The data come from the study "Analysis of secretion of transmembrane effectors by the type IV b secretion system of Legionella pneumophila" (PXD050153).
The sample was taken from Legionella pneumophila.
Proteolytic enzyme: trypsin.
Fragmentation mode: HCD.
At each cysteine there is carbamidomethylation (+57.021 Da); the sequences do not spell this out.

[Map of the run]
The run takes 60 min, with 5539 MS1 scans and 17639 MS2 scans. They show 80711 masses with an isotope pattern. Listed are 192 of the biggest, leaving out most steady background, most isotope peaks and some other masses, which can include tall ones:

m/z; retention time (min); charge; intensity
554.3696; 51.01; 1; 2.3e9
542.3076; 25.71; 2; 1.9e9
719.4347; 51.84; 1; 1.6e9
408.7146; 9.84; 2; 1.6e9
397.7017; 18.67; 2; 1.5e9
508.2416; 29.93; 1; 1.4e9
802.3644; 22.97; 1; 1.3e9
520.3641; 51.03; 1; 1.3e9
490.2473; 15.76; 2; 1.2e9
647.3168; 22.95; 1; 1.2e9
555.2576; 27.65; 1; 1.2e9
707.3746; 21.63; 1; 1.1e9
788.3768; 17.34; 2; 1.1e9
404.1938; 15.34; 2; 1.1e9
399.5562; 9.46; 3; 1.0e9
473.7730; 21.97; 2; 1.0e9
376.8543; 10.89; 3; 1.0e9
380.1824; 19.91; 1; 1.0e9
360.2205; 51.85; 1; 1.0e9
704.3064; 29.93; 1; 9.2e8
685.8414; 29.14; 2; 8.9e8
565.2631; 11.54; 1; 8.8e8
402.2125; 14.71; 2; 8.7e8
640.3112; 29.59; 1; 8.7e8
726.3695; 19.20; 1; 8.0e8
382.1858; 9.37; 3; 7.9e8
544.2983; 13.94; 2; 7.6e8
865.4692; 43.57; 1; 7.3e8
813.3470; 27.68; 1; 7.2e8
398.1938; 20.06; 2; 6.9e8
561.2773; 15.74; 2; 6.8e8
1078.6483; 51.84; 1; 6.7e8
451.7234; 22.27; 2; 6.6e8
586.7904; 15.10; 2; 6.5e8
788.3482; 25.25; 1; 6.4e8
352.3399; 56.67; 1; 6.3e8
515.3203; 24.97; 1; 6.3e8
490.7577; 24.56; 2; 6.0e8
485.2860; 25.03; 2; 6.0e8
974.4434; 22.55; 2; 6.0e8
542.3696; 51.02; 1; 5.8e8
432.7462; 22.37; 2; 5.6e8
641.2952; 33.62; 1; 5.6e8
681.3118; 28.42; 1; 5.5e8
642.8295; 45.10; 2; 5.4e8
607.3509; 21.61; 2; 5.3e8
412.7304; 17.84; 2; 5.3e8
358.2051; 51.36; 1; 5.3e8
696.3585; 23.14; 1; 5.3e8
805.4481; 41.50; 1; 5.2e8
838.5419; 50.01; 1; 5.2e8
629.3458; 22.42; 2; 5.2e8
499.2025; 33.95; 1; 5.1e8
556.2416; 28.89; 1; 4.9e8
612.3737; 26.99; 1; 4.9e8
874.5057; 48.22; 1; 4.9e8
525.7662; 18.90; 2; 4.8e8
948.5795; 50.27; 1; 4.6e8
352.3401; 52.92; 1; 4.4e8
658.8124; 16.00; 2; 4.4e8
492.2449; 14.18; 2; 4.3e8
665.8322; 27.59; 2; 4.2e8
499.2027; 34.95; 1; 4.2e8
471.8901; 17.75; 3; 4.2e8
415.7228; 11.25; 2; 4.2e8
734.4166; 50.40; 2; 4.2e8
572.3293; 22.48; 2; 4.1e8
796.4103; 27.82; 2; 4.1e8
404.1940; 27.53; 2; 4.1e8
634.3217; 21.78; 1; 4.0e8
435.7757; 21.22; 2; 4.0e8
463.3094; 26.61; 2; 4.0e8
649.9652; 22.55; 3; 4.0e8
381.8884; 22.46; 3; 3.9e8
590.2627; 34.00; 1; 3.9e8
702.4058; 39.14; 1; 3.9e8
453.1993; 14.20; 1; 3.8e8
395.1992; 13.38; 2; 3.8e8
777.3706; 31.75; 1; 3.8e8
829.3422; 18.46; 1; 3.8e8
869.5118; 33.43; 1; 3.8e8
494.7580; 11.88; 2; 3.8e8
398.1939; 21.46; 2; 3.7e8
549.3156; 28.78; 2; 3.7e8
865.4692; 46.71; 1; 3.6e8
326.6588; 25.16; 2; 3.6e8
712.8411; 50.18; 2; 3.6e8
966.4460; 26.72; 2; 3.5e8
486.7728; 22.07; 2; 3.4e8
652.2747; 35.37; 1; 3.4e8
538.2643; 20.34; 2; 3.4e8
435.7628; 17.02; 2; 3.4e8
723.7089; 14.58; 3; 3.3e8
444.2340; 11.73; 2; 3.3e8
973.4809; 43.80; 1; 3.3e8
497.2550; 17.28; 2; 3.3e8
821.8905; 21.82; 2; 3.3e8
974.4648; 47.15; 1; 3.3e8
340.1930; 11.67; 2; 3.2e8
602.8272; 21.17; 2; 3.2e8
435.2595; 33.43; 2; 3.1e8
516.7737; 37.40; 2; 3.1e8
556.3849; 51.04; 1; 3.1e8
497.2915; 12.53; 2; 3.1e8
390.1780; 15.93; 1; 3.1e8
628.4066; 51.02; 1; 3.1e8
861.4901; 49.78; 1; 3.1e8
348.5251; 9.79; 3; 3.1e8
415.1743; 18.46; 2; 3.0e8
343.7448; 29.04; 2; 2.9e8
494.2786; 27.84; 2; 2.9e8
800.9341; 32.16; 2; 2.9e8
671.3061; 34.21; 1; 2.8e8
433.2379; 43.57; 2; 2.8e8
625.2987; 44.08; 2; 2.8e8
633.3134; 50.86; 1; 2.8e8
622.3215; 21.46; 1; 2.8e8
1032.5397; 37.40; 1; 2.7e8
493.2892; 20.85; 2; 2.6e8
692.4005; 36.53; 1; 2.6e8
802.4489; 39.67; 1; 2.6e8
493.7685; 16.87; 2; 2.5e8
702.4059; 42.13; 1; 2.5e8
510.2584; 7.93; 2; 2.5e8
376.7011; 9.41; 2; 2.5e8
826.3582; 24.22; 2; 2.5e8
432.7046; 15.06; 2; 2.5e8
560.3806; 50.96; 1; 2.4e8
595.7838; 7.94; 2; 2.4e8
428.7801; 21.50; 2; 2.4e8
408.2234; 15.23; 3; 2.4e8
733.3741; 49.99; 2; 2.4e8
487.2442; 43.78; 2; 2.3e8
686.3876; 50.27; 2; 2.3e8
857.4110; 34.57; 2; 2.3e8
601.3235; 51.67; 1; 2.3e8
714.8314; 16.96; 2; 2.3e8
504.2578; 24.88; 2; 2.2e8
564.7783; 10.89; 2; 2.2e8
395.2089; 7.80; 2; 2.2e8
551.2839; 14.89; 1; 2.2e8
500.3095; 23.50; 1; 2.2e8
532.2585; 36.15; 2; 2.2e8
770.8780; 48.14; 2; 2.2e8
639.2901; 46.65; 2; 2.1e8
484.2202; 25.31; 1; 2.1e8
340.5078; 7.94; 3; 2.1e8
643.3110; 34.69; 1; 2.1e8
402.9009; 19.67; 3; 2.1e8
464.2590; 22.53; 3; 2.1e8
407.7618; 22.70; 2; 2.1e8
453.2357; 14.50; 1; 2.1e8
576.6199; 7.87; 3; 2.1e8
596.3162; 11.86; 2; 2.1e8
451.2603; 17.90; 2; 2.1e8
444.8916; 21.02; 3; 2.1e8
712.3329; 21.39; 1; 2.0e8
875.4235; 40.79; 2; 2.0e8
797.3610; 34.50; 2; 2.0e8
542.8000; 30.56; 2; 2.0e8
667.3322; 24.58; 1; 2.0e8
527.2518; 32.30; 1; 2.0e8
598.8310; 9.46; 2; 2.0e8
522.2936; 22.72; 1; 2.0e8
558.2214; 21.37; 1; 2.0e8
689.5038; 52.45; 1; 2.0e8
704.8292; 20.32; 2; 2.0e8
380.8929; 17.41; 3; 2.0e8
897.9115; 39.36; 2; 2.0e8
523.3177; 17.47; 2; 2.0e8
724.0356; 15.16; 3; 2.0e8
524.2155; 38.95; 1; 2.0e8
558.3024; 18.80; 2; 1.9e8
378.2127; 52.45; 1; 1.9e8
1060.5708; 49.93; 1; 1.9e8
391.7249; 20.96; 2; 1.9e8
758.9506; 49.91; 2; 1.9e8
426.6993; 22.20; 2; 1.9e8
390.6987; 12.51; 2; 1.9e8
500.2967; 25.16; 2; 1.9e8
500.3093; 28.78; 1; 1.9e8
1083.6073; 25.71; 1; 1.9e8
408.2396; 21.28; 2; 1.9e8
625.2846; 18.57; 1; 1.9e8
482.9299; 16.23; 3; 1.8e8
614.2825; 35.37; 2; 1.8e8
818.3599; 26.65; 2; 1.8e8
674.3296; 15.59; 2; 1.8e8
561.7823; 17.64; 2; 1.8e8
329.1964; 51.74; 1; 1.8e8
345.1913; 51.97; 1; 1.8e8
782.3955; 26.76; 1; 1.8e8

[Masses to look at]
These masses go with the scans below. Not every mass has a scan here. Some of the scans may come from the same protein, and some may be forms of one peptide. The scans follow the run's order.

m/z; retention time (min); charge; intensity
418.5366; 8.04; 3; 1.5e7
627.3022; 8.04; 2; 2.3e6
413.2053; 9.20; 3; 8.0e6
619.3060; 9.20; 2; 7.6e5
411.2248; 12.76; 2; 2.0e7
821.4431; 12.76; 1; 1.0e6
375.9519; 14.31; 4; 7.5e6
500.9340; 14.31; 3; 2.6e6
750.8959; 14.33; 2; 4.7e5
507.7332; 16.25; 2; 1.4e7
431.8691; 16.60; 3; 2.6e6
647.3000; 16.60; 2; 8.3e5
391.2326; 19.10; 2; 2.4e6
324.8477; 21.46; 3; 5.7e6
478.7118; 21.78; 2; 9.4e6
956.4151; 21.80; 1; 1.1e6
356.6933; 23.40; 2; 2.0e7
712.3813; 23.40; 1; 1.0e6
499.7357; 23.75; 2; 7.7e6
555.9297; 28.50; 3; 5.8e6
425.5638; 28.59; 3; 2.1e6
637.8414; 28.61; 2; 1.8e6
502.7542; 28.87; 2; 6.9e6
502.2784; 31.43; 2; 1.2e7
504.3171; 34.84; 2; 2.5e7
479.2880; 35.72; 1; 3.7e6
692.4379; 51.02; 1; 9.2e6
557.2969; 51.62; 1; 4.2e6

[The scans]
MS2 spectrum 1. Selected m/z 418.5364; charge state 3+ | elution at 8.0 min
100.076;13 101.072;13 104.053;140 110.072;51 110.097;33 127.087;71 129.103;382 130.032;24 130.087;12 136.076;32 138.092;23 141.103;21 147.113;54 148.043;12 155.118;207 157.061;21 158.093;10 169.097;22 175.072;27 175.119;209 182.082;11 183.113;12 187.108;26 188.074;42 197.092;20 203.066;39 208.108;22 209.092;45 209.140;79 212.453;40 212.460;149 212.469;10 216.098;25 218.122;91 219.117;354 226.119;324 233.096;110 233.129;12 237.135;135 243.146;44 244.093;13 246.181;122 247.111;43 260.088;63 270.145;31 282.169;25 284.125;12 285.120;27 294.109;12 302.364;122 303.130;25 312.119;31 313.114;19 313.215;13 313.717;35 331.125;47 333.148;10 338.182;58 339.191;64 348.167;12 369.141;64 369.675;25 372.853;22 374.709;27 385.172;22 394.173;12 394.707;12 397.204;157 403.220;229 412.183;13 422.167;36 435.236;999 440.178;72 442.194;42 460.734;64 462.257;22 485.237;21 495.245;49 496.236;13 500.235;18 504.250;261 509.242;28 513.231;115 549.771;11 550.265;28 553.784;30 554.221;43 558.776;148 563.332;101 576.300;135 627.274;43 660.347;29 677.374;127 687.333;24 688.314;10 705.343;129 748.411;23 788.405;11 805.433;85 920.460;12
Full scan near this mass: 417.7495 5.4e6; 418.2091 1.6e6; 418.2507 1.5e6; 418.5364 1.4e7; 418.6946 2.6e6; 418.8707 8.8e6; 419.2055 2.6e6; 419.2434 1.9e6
Ion assignments: 435.24 = y3, 219.12 = a2, 504.25 = y9++, 403.22 = y7++, 175.12 = y1, 397.20 = precursor-CH4SO+++, 104.05 = imm M, 677.37 = y5, 513.23 = b6-CH4SO, 563.33 = y4, 218.12 = y3++, 805.43 = y7, 339.19 = y5++, 460.73 = y8++, 260.09 = internal SDG, 338.18 = y2, 495.25 = y9-H2O++, 331.13 = internal SDGA, 243.15 = internal NK, 627.27 = b7-CH4SO, 247.11 = b2, 442.19 = b5-CH4SO, 203.07 = internal SD, 136.08 = imm Y, 270.15 = b3-CH4SO, 553.78 = y10++, 660.35 = y5-NH3, 175.07 = internal SD-CO, 374.71 = y6++, 187.11 = internal VS, 282.17 = y4++, 748.41 = y6, 385.17 = b4-CH4SO, 169.10 = internal VS-H2O, 244.09 = internal DGA, 394.71 = y7-NH3++, 183.11 = b2-CH4SO, 920.46 = y8, 788.41 = y7-NH3, 158.09 = y1-NH3
Peptide: M(+15.99)VSDGANKPYR
Reliability: near certain

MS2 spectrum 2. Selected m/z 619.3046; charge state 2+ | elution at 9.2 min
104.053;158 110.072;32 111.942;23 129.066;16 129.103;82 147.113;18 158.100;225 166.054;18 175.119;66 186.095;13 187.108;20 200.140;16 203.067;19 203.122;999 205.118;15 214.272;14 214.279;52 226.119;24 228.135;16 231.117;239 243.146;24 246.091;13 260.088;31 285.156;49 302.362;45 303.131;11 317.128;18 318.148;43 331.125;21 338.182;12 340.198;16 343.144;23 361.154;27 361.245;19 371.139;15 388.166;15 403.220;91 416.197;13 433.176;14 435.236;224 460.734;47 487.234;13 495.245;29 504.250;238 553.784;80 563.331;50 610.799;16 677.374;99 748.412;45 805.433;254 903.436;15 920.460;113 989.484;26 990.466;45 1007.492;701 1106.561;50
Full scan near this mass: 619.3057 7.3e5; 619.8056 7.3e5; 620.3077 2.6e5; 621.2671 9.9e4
Against scan 1, the neutral mass is about 15.99 Da lighter. The peaks in common include scan 1's y5, y6, y7, y7++, y8, y8++, y9++ and y10++. Shifted by that mass: scan 1's b2 to 231.12.
Ion assignments: 203.12 = a2, 1007.49 = y9, 805.43 = y7, 231.12 = b2, 504.25 = y9++, 435.24 = y3, 104.05 = imm M, 920.46 = y8, 677.37 = y5, 403.22 = y7++, 553.78 = y10++, 175.12 = y1, 563.33 = y4, 1106.56 = y10, 460.73 = y8++, 990.47 = y9-NH3, 748.41 = y6, 318.15 = b3, 260.09 = internal SDG, 495.25 = y9-H2O++, 989.48 = y9-H2O, 243.15 = internal NK, 331.13 = internal SDGA, 187.11 = internal VS, 203.07 = internal SD, 129.07 = internal GA, 340.20 = internal NKP, 903.44 = y8-NH3, 433.18 = b4, 338.18 = y2
Peptide: MVSDGANKPYR
Reliability: near certain

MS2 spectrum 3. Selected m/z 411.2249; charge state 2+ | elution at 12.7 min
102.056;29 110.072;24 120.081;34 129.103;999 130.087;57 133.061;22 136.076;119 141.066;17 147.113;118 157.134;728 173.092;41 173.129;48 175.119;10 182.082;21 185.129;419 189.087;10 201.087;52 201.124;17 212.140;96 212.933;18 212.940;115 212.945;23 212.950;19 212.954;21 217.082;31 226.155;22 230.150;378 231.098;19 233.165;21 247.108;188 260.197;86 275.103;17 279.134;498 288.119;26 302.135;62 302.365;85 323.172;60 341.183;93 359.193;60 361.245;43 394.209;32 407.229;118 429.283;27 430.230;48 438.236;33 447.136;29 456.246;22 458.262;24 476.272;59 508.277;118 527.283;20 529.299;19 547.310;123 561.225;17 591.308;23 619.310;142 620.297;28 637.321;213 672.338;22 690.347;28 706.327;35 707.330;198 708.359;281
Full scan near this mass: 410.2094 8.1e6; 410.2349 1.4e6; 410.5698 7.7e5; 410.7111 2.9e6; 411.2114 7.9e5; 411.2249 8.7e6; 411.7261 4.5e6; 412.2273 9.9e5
Ion assignments: 157.13 = a2, 279.13 = y2, 185.13 = b2, 230.15 = internal TK, 708.36 = y6, 637.32 = y5, 619.31 = y5-H2O, 136.08 = imm Y, 407.23 = y3, 508.28 = y4, 212.14 = internal TK-H2O, 341.18 = internal ETK-H2O, 302.14 = internal AET, 359.19 = internal ETK, 201.09 = internal AE, 430.23 = internal AETK, 173.09 = internal AE-CO, 102.06 = imm E, 620.30 = y5-NH3, 690.35 = y6-H2O, 456.25 = internal ETKP, 226.16 = internal KP, 182.08 = y1, 231.10 = internal ET
Peptide: LAETKPY
Reliability: near certain

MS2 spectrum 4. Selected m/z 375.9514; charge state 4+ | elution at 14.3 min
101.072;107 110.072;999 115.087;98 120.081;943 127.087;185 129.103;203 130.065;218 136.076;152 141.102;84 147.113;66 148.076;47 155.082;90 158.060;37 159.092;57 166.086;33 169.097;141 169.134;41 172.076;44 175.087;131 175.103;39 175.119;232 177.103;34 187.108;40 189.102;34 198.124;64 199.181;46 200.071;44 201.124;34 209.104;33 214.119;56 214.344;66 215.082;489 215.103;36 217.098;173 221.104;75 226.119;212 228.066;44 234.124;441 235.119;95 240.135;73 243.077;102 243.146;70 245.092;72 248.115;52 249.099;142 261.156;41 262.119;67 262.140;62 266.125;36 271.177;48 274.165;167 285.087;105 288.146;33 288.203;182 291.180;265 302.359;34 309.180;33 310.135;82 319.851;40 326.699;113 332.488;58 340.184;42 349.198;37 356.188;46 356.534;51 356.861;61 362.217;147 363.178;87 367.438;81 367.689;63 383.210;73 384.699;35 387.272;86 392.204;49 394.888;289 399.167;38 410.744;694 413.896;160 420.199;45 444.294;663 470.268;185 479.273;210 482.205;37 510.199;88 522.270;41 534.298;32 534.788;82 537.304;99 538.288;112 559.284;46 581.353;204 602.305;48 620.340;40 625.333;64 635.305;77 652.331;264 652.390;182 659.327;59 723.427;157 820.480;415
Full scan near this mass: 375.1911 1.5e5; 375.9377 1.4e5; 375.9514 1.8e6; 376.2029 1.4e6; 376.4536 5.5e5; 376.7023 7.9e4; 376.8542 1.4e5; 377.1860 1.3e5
Ion assignments: 110.07 = imm H, 120.08 = imm F, 410.74 = y8++, 444.29 = y4, 234.12 = a2, 820.48 = y8, 394.89 = y11+++, 291.18 = y5++, 175.12 = y1, 226.12 = internal PQ, 479.27 = y9++, 581.35 = y5, 127.09 = internal GP-CO, 652.39 = y6, 288.20 = y2, 274.17 = y8+++, 413.90 = y12+++, 723.43 = y7, 362.22 = y7++, 169.10 = internal PA, 326.70 = y6++, 101.07 = imm Q, 235.12 = internal HP, 155.08 = internal GP, 363.18 = internal PQH, 387.27 = y3, 141.10 = internal PA-CO, 534.79 = y10-NH3++, 240.14 = internal PAA, 245.09 = b2-NH3, 262.12 = b2, 198.12 = internal PQ-CO, 602.31 = internal PQHPAA, 271.18 = y2-NH3, 420.20 = internal GPQH, 319.85 = y9+++, 620.34 = y12++, 399.17 = b4-NH3, 266.13 = internal QH, 209.10 = internal AH
Peptide: NFGPQHPAAHGVLR
Reliability: near certain

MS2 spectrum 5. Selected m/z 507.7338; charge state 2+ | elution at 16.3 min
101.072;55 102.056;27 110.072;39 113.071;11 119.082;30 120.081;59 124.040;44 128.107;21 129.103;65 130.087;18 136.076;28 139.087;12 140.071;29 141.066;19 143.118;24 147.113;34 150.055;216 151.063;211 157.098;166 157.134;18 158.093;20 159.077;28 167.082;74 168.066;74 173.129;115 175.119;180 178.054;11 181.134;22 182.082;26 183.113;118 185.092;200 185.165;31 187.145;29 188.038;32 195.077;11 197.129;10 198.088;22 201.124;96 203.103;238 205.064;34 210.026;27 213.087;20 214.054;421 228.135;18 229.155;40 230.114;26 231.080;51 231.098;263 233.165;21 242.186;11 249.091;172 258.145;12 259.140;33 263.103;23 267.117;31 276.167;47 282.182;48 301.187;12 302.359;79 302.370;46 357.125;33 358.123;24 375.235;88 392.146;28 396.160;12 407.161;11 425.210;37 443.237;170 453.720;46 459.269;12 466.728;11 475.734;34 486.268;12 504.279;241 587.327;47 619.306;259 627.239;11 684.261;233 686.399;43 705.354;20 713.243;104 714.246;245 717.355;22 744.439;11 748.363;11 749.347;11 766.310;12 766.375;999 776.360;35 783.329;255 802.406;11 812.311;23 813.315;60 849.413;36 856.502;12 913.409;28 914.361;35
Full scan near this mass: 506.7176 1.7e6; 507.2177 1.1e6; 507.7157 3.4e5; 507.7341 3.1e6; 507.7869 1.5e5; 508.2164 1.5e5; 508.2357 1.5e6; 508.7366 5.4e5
Ion assignments: 766.38 = y6, 619.31 = y5, 504.28 = y4, 185.09 = b2-CH4SO, 175.12 = y1, 249.09 = b2, 375.24 = y3, 120.08 = imm F, 231.08 = b2-H2O, 276.17 = y2, 849.41 = y7-CH4SO, 475.73 = precursor-CH4SO++, 259.14 = y2-NH3, 913.41 = y7, 392.15 = internal FDE, 102.06 = imm E, 158.09 = y1-NH3, 396.16 = b3, 486.27 = y4-H2O, 748.36 = y6-H2O, 749.35 = y6-NH3
Peptide: TM(+15.99)FDEVTR
Reliability: near certain

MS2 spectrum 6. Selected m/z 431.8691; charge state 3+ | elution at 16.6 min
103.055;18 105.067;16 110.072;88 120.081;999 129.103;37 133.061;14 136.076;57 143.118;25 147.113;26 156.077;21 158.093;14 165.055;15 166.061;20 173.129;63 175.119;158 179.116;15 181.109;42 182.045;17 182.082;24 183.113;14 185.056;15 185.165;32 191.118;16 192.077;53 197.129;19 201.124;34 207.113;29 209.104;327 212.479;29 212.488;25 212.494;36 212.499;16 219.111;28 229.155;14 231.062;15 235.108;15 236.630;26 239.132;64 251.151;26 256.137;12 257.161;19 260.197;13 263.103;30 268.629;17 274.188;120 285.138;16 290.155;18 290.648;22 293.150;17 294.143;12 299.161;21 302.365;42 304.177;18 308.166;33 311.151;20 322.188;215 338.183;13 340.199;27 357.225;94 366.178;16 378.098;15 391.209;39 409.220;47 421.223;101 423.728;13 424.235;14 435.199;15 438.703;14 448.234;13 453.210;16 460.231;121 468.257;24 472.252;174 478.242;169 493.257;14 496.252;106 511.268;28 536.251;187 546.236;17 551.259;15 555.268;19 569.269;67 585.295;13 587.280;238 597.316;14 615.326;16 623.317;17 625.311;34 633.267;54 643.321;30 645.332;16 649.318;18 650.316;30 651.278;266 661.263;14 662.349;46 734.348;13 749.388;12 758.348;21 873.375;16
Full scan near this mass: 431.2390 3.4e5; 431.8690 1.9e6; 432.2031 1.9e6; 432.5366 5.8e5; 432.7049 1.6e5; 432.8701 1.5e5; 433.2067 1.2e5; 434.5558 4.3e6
Ion assignments: 120.08 = imm F, 209.10 = b2, 651.28 = y5, 587.28 = y5-CH4SO, 322.19 = b3, 536.25 = y4, 472.25 = y4-CH4SO, 478.24 = b5-H2O, 175.12 = y1, 274.19 = y2, 496.25 = b5, 421.22 = y3, 357.23 = y3-CH4SO, 110.07 = imm H, 173.13 = internal LS-CO, 633.27 = y5-H2O, 409.22 = b4, 181.11 = a2, 391.21 = b4-H2O, 201.12 = internal LS, 625.31 = b6-H2O, 263.10 = internal FD, 643.32 = b6, 207.11 = internal SF-CO, 236.63 = y4-CH4SO++, 251.15 = internal HL, 468.26 = a5, 758.35 = b7, 257.16 = y2-NH3, 304.18 = b3-H2O, 268.63 = y4++, 615.33 = a6, 873.38 = b8, 378.10 = internal DDM(+15.99), 231.06 = internal DD, 235.11 = internal SF, 183.11 = internal LS-H2O, 158.09 = y1-NH3, 338.18 = internal HLS, 734.35 = y6-CH4SO
Peptide: AHLSSFDDM(+15.99)VR
Reliability: near certain

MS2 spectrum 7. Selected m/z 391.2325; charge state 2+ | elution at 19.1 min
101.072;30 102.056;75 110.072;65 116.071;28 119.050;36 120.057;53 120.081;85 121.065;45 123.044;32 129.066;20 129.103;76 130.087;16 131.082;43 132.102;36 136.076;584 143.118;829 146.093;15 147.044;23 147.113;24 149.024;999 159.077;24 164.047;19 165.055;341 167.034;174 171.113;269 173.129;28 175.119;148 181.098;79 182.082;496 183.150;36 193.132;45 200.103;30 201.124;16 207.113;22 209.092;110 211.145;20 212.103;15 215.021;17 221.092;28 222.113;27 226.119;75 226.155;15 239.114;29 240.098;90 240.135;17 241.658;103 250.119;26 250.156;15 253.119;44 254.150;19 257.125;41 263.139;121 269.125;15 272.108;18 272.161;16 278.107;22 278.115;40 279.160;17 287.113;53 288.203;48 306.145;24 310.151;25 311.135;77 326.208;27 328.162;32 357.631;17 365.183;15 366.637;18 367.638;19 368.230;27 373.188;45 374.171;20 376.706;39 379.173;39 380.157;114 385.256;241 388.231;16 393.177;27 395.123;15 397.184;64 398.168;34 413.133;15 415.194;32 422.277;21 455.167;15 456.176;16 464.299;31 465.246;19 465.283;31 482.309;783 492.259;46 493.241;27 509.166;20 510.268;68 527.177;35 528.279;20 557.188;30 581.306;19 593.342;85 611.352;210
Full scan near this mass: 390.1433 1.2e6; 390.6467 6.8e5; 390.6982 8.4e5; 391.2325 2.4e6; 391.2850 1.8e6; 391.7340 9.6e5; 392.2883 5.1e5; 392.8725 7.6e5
Ion assignments: 143.12 = a2, 482.31 = y4, 171.11 = b2, 385.26 = y3, 611.35 = y5, 175.12 = y1, 241.66 = y4++, 593.34 = y5-H2O, 102.06 = imm E, 288.20 = y2, 465.28 = y4-NH3, 464.30 = y4-H2O, 368.23 = y3-NH3, 272.16 = a3
Peptide: GIEPPLR
Reliability: near certain

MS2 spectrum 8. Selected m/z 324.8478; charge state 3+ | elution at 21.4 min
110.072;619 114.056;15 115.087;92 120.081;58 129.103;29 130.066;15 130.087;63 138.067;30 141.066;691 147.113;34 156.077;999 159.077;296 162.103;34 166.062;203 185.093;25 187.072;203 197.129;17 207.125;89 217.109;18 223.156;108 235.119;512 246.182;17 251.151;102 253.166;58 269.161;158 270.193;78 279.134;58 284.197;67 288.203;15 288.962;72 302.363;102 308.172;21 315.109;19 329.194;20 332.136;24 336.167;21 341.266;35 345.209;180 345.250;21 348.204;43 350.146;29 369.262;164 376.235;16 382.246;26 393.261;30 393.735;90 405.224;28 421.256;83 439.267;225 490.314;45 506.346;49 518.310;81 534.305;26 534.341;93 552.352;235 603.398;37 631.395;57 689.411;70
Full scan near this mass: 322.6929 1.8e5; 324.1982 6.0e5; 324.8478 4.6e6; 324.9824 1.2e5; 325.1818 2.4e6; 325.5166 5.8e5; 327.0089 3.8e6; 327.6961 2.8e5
Ion assignments: 156.08 = y1, 110.07 = imm H, 235.12 = internal PH, 159.08 = a2, 552.35 = y5, 439.27 = y4, 187.07 = b2, 345.21 = y6++, 269.16 = y2, 251.15 = y2-H2O, 393.74 = y7++, 207.13 = internal PH-CO, 421.26 = y4-H2O, 518.31 = internal PHIGL, 689.41 = y6, 284.20 = internal IGL, 631.40 = internal PHIGLL, 348.20 = internal PHI, 138.07 = y1-H2O, 350.15 = internal DPH, 405.22 = internal PHIG, 382.25 = y3, 308.17 = internal HIG
Peptide: ADPHIGLLH
Reliability: near certain

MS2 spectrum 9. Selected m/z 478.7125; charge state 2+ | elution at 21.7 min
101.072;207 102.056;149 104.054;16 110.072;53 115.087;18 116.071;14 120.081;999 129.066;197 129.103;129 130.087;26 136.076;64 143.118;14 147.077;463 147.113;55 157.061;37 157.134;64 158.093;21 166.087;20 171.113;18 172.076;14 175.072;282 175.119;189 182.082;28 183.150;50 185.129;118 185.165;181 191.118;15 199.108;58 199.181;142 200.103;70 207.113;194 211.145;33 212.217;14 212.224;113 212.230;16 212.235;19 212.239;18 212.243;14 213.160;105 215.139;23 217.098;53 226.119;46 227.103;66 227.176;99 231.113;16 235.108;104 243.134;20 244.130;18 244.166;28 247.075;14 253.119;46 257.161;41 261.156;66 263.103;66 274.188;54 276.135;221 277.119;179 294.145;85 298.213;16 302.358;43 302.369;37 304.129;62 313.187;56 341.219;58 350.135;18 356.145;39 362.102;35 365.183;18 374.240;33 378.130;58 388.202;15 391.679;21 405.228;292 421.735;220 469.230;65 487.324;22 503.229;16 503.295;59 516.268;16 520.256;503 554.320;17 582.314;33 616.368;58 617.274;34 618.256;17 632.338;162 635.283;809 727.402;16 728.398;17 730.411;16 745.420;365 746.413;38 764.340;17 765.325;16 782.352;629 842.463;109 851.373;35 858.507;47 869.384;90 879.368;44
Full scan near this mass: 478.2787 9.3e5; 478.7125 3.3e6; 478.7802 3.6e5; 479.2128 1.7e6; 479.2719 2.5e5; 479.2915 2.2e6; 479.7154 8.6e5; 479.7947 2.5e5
Ion assignments: 120.08 = imm F, 635.28 = y5, 782.35 = y6, 520.26 = y4, 147.08 = a2, 405.23 = y3, 175.07 = b2, 207.11 = internal SF-CO, 175.12 = y1, 235.11 = internal SF, 869.38 = y7, 294.15 = a3, 263.10 = internal FD, 304.13 = b3-H2O, 378.13 = internal FDD, 274.19 = y2, 217.10 = internal SF-H2O, 257.16 = y2-NH3, 157.06 = b2-H2O, 362.10 = internal DDM, 851.37 = y7-H2O, 617.27 = y5-H2O, 391.68 = y6++, 158.09 = y1-NH3, 350.14 = internal SFD, 764.34 = y6-H2O, 618.26 = y5-NH3, 503.23 = y4-NH3, 104.05 = imm M, 765.33 = y6-NH3, 388.20 = y3-NH3, 247.08 = internal DM
Peptide: SSFDDMVR
Reliability: near certain

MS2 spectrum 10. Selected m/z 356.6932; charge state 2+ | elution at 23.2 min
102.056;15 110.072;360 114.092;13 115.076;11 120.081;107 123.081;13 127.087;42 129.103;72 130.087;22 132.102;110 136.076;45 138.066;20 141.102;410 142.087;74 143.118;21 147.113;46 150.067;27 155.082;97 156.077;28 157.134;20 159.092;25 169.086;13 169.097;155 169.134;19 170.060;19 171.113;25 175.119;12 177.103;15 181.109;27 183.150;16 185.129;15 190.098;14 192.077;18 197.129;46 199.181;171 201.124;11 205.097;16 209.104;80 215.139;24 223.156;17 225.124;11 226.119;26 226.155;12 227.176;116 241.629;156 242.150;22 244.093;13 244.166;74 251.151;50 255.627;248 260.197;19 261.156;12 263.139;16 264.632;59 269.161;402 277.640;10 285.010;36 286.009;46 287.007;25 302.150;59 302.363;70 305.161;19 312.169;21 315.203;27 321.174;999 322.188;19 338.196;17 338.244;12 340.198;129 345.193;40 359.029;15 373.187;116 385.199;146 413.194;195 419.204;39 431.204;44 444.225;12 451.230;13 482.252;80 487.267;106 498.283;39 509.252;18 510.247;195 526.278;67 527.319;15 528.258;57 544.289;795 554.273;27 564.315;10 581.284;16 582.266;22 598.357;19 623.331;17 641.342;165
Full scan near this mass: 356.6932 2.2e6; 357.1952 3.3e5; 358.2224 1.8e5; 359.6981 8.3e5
Ion assignments: 321.17 = y6++, 544.29 = y5, 141.10 = a2, 269.16 = y2, 110.07 = imm H, 413.19 = internal GFAH, 510.25 = internal PGFAH, 641.34 = y6, 169.10 = b2, 340.20 = y3, 373.19 = b4, 132.10 = y1, 120.08 = imm F, 487.27 = y4, 155.08 = internal PG, 209.10 = internal AH, 302.15 = internal PGF, 251.15 = y2-H2O, 127.09 = internal PG-CO, 345.19 = a4, 181.11 = internal AH-CO, 226.12 = b3, 322.19 = y3-H2O, 205.10 = internal GF, 581.28 = b6, 177.10 = internal GF-CO, 114.09 = y1-H2O, 444.23 = b5
Peptide: APGFAHL
Reliability: near certain

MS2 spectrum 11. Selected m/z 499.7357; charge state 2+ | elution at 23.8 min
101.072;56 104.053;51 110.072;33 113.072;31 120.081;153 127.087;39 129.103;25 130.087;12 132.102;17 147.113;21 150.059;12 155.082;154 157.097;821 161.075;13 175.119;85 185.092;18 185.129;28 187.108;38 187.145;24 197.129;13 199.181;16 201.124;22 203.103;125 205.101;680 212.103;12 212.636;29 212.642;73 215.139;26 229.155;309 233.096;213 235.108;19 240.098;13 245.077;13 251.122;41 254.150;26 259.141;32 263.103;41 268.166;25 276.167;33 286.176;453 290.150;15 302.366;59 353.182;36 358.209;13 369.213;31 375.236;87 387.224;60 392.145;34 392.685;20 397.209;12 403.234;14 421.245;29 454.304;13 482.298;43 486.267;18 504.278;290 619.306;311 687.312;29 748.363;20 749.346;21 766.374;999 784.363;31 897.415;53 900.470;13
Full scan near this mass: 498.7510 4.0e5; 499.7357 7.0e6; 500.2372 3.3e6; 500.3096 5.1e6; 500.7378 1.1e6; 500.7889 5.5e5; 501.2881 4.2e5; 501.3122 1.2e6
Relative to scan 5, this peptide measures about 16.00 Da lighter. Shared peaks include scan 5's y1, y2, y3, y4, y5 and y6. Moved by the same mass: that scan's b2 to 233.10, y7 to 897.42.
Ion assignments: 766.37 = y6, 205.10 = a2, 619.31 = y5, 504.28 = y4, 233.10 = b2, 120.08 = imm F, 375.24 = y3, 175.12 = y1, 897.42 = y7, 104.05 = imm M, 263.10 = internal FD, 392.15 = internal FDE, 276.17 = y2, 259.14 = y2-NH3, 201.12 = internal VT, 749.35 = y6-NH3, 748.36 = y6-H2O, 235.11 = internal FD-CO, 486.27 = y4-H2O, 358.21 = y3-NH3, 245.08 = internal DE
Peptide: TMFDEVTR
Reliability: near certain

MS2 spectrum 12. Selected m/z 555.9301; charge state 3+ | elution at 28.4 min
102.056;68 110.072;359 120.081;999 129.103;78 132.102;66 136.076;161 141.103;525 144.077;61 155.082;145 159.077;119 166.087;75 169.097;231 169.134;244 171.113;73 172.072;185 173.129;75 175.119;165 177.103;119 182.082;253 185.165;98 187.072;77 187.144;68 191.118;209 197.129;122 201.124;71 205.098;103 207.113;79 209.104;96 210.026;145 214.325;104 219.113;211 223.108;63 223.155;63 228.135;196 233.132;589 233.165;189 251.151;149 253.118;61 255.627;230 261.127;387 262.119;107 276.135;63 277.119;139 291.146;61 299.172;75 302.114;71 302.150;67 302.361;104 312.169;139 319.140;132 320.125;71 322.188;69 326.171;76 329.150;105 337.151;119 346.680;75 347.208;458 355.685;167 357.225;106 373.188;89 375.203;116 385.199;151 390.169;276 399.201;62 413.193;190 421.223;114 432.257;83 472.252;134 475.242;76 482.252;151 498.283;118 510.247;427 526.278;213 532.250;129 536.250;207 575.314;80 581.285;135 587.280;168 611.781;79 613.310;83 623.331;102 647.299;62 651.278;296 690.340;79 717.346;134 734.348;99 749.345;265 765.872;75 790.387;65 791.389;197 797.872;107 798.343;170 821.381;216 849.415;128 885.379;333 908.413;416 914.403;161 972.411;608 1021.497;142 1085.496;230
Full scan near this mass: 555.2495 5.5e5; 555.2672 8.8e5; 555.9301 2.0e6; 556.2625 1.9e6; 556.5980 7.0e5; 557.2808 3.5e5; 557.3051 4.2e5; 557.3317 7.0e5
Compared with scan 6, the neutral mass is about 372.18 Da heavier. Recurring here: that scan's y1, y3, y4 and y5. Shifted by that mass: that scan's b2 to 581.29 (b6 here).
Ion assignments: 120.08 = imm F, 972.41 = y8, 141.10 = a2, 510.25 = internal PGFAH, 908.41 = y8-CH4SO, 110.07 = imm H, 885.38 = y7, 651.28 = y5, 749.35 = y13++, 169.10 = b2, 1085.50 = y9, 821.38 = y7-CH4SO, 536.25 = y4, 413.19 = internal GFAH, 798.34 = y6, 587.28 = y5-CH4SO, 175.12 = y1, 1021.50 = y9-CH4SO, 581.29 = b6, 717.35 = y13-CH4SO++, 472.25 = y4-CH4SO, 532.25 = y14+++, 421.22 = y3, 797.87 = y14++, 357.23 = y3-CH4SO, 623.33 = internal PGFAHL, 734.35 = y6-CH4SO, 373.19 = b4, 611.78 = y10++, 765.87 = y14-CH4SO++, 322.19 = internal AHL, 302.15 = internal PGF, 276.14 = internal GFA, 647.30 = y11++, 291.15 = b6++
Peptide: APGFAHLSSFDDM(+15.99)VR
Reliability: near certain

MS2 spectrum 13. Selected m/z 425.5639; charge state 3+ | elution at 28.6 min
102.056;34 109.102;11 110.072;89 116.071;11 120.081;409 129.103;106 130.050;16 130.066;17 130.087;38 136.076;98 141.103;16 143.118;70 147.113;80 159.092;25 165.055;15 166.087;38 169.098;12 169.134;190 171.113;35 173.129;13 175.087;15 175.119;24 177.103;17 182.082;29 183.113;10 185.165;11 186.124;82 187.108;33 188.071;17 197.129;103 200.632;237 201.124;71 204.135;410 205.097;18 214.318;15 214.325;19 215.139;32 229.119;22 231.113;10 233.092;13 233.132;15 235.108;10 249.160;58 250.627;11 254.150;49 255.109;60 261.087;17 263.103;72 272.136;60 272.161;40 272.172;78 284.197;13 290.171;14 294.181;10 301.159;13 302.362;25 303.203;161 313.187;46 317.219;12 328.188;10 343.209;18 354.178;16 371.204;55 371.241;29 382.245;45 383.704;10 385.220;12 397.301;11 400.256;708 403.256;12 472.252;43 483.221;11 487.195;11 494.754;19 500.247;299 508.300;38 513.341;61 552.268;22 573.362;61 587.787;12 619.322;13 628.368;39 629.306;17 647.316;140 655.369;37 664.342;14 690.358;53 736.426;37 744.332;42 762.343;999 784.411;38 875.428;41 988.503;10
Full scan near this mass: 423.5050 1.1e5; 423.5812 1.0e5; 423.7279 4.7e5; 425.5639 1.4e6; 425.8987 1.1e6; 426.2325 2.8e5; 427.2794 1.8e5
Ion assignments: 762.34 = b6, 400.26 = y4, 204.14 = y2, 120.08 = imm F, 500.25 = b4, 200.63 = y4++, 169.13 = internal PV-CO, 303.20 = y3, 647.32 = b5, 129.10 = y1-H2O, 197.13 = internal PV, 186.12 = y2-H2O, 147.11 = y1, 263.10 = internal FD, 201.12 = internal VE-CO, 513.34 = y5, 255.11 = b2-NH3, 272.14 = b2, 371.20 = b3, 254.15 = internal PVG, 382.25 = y4-H2O, 472.25 = a4, 744.33 = b6-H2O, 875.43 = b7, 628.37 = y6, 130.09 = y1-NH3, 102.06 = imm E, 187.11 = y2-NH3, 229.12 = internal VE, 343.21 = a3, 629.31 = b5-H2O, 177.10 = b3-H2O++, 354.18 = b3-NH3, 619.32 = a5, 385.22 = internal RVE, 250.63 = b4++, 483.22 = b4-NH3, 235.11 = internal FD-CO
Peptide: DRVEFDIPVGK
Reliability: near certain

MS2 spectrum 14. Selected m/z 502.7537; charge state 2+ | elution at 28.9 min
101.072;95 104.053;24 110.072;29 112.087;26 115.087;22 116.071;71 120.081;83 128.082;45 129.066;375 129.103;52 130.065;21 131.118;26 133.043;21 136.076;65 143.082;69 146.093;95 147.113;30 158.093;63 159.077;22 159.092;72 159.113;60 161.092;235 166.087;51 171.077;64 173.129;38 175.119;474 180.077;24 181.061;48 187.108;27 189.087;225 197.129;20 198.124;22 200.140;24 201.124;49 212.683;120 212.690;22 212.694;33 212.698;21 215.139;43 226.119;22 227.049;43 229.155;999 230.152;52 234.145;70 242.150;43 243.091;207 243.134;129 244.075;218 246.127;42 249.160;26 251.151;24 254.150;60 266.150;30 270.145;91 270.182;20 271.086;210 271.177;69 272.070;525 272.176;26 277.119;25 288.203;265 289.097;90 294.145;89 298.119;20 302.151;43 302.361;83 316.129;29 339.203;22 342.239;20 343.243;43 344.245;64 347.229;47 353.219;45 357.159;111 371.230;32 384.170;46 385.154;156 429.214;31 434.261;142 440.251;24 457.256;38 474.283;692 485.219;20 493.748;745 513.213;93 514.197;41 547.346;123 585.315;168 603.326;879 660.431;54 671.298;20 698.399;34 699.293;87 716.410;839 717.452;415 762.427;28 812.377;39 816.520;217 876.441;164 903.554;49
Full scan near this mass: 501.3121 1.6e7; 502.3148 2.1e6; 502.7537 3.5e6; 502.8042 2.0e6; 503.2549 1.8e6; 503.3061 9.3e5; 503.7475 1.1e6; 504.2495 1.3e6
Ion assignments: 603.33 = y4, 716.41 = y5, 493.75 = precursor-H2O++, 474.28 = y3, 272.07 = b2-NH3, 175.12 = y1, 288.20 = y2, 271.09 = b2-H2O, 585.32 = y4-H2O, 876.44 = y6, 385.15 = b3-NH3, 243.13 = internal IE, 101.07 = a1, 513.21 = b4-H2O, 289.10 = b2, 699.29 = b5-H2O, 159.09 = imm W, 271.18 = y2-NH3, 158.09 = y1-NH3, 384.17 = b3-H2O, 215.14 = internal IE-CO, 514.20 = b4-NH3, 812.38 = b6-H2O, 457.26 = y3-NH3, 698.40 = y5-H2O, 429.21 = internal IEW, 316.13 = internal EW, 112.09 = imm R-NH3, 133.04 = imm C(cam), 298.12 = internal EW-H2O
Peptide: QCIEWLR
Reliability: near certain

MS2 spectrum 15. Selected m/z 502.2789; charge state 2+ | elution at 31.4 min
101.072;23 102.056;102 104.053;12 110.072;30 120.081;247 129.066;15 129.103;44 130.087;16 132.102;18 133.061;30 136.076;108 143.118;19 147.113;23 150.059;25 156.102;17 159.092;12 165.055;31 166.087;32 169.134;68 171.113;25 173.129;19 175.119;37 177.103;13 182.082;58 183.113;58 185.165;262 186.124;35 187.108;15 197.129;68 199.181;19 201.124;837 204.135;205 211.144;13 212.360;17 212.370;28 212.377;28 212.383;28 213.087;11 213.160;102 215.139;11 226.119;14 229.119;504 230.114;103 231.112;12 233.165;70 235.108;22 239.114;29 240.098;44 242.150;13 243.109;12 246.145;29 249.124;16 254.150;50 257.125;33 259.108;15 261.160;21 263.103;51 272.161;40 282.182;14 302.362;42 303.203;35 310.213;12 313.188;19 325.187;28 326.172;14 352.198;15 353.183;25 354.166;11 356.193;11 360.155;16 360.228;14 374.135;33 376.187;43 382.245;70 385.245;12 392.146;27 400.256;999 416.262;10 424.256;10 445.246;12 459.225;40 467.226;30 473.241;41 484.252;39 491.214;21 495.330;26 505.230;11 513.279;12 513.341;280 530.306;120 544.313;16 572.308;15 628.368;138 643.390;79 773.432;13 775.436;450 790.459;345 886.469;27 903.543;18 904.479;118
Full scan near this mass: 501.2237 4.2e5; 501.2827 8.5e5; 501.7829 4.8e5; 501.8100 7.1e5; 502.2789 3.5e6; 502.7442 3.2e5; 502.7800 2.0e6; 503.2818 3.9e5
Against scan 13, the neutral mass is about 271.13 Da lighter. The peaks in common include that scan's y1, y2, y3, y4, y5 and y6. Shifted by that mass: that scan's b4 to 229.12 (b2 here), b5 to 376.19 (b3 here), b6 to 491.21 (b4 here).
Ion assignments: 400.26 = y4, 201.12 = a2, 229.12 = b2, 775.44 = y7, 513.34 = y5, 120.08 = imm F, 204.14 = y2, 628.37 = y6, 904.48 = y8, 102.06 = imm E, 382.25 = y4-H2O, 197.13 = internal PV, 169.13 = internal PV-CO, 263.10 = internal FD, 254.15 = internal PVG, 129.10 = y1-H2O, 376.19 = b3, 473.24 = internal FDIP, 303.20 = y3, 186.12 = y2-H2O, 374.14 = internal EFD-H2O, 392.15 = internal EFD, 886.47 = y8-H2O, 147.11 = y1, 235.11 = internal FD-CO, 491.21 = b4, 130.09 = y1-NH3, 187.11 = y2-NH3, 326.17 = internal DIP, 211.14 = internal IP, 310.21 = internal IPV, 505.23 = internal EFDI
Peptide: VEFDIPVGK
Reliability: near certain

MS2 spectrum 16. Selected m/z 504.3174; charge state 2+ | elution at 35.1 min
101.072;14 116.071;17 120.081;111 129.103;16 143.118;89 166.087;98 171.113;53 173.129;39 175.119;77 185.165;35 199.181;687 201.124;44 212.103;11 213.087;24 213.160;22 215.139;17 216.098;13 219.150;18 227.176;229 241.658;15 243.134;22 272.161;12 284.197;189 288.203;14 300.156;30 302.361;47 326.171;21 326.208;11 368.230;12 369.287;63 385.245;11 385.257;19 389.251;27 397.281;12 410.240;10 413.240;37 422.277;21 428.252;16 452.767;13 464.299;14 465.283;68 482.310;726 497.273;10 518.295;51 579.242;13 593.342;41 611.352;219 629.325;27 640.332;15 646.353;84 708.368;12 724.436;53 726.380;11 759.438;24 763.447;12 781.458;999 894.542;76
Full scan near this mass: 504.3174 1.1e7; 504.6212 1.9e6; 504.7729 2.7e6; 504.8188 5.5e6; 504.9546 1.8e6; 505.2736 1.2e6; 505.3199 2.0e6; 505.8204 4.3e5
Relative to scan 7, the neutral mass is about 226.17 Da heavier. Recurring here: that scan's y1, y2, y3, y4, y4++ and y5. Shifted by that mass: scan 7's b2 to 397.28 (b4 here).
Ion assignments: 781.46 = y7, 482.31 = y4, 199.18 = a2, 227.18 = b2, 611.35 = y5, 284.20 = b3, 143.12 = internal LG-CO, 175.12 = y1, 894.54 = y8, 465.28 = y4-NH3, 369.29 = a4, 724.44 = y6, 171.11 = internal LG, 593.34 = y5-H2O, 413.24 = internal LGIE, 300.16 = internal GIE, 243.13 = internal IE, 385.26 = y3, 215.14 = internal IE-CO, 241.66 = y4++, 464.30 = y4-H2O, 288.20 = y2, 368.23 = y3-NH3, 397.28 = b4, 763.45 = y7-H2O
Peptide: LLGIEPPLR
Reliability: near certain

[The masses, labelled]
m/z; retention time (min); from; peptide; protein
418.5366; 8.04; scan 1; M(+15.99)VSDGANKPYR; nuoD
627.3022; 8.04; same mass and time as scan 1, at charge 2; M(+15.99)VSDGANKPYR; nuoD
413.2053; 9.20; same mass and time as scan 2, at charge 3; MVSDGANKPYR; nuoD
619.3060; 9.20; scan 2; MVSDGANKPYR; nuoD
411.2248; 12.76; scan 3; LAETKPY; nuoD
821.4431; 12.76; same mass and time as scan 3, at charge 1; LAETKPY; nuoD
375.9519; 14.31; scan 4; NFGPQHPAAHGVLR; nuoD
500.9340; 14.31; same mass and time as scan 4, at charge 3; NFGPQHPAAHGVLR; nuoD
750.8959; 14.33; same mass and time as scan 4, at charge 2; NFGPQHPAAHGVLR; nuoD
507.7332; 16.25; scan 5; TM(+15.99)FDEVTR; nuoD
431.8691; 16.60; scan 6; AHLSSFDDM(+15.99)VR; nuoD
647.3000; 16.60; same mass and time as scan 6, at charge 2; AHLSSFDDM(+15.99)VR; nuoD
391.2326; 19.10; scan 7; GIEPPLR; nuoD
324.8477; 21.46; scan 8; ADPHIGLLH; nuoD
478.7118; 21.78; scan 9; SSFDDMVR; nuoD
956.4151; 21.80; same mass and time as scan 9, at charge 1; SSFDDMVR; nuoD
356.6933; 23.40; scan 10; APGFAHL; nuoD
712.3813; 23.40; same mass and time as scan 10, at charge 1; APGFAHL; nuoD
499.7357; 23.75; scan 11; TMFDEVTR; nuoD
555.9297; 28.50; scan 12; APGFAHLSSFDDM(+15.99)VR; nuoD
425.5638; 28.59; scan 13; DRVEFDIPVGK; nuoD
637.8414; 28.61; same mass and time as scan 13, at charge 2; DRVEFDIPVGK; nuoD
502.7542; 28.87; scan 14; QCIEWLR; nuoD
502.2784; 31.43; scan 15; VEFDIPVGK; nuoD
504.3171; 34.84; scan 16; LLGIEPPLR; nuoD
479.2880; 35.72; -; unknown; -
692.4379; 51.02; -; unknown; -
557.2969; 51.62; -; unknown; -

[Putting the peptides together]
- Scans 1, 2, 3, 4, 5, 6, 7, 8, 9, 10, 11, 12, 13, 14, 15 and 16: 14 peptides of NADH-quinone oxidoreductase subunit D (nuoD, Q5ZRU1). These scans cover residues 10-23, 36-44, 50-56, 85-93, 99-106, 264-274, 298-304, 365-375 and 380-394 of its 417 residues.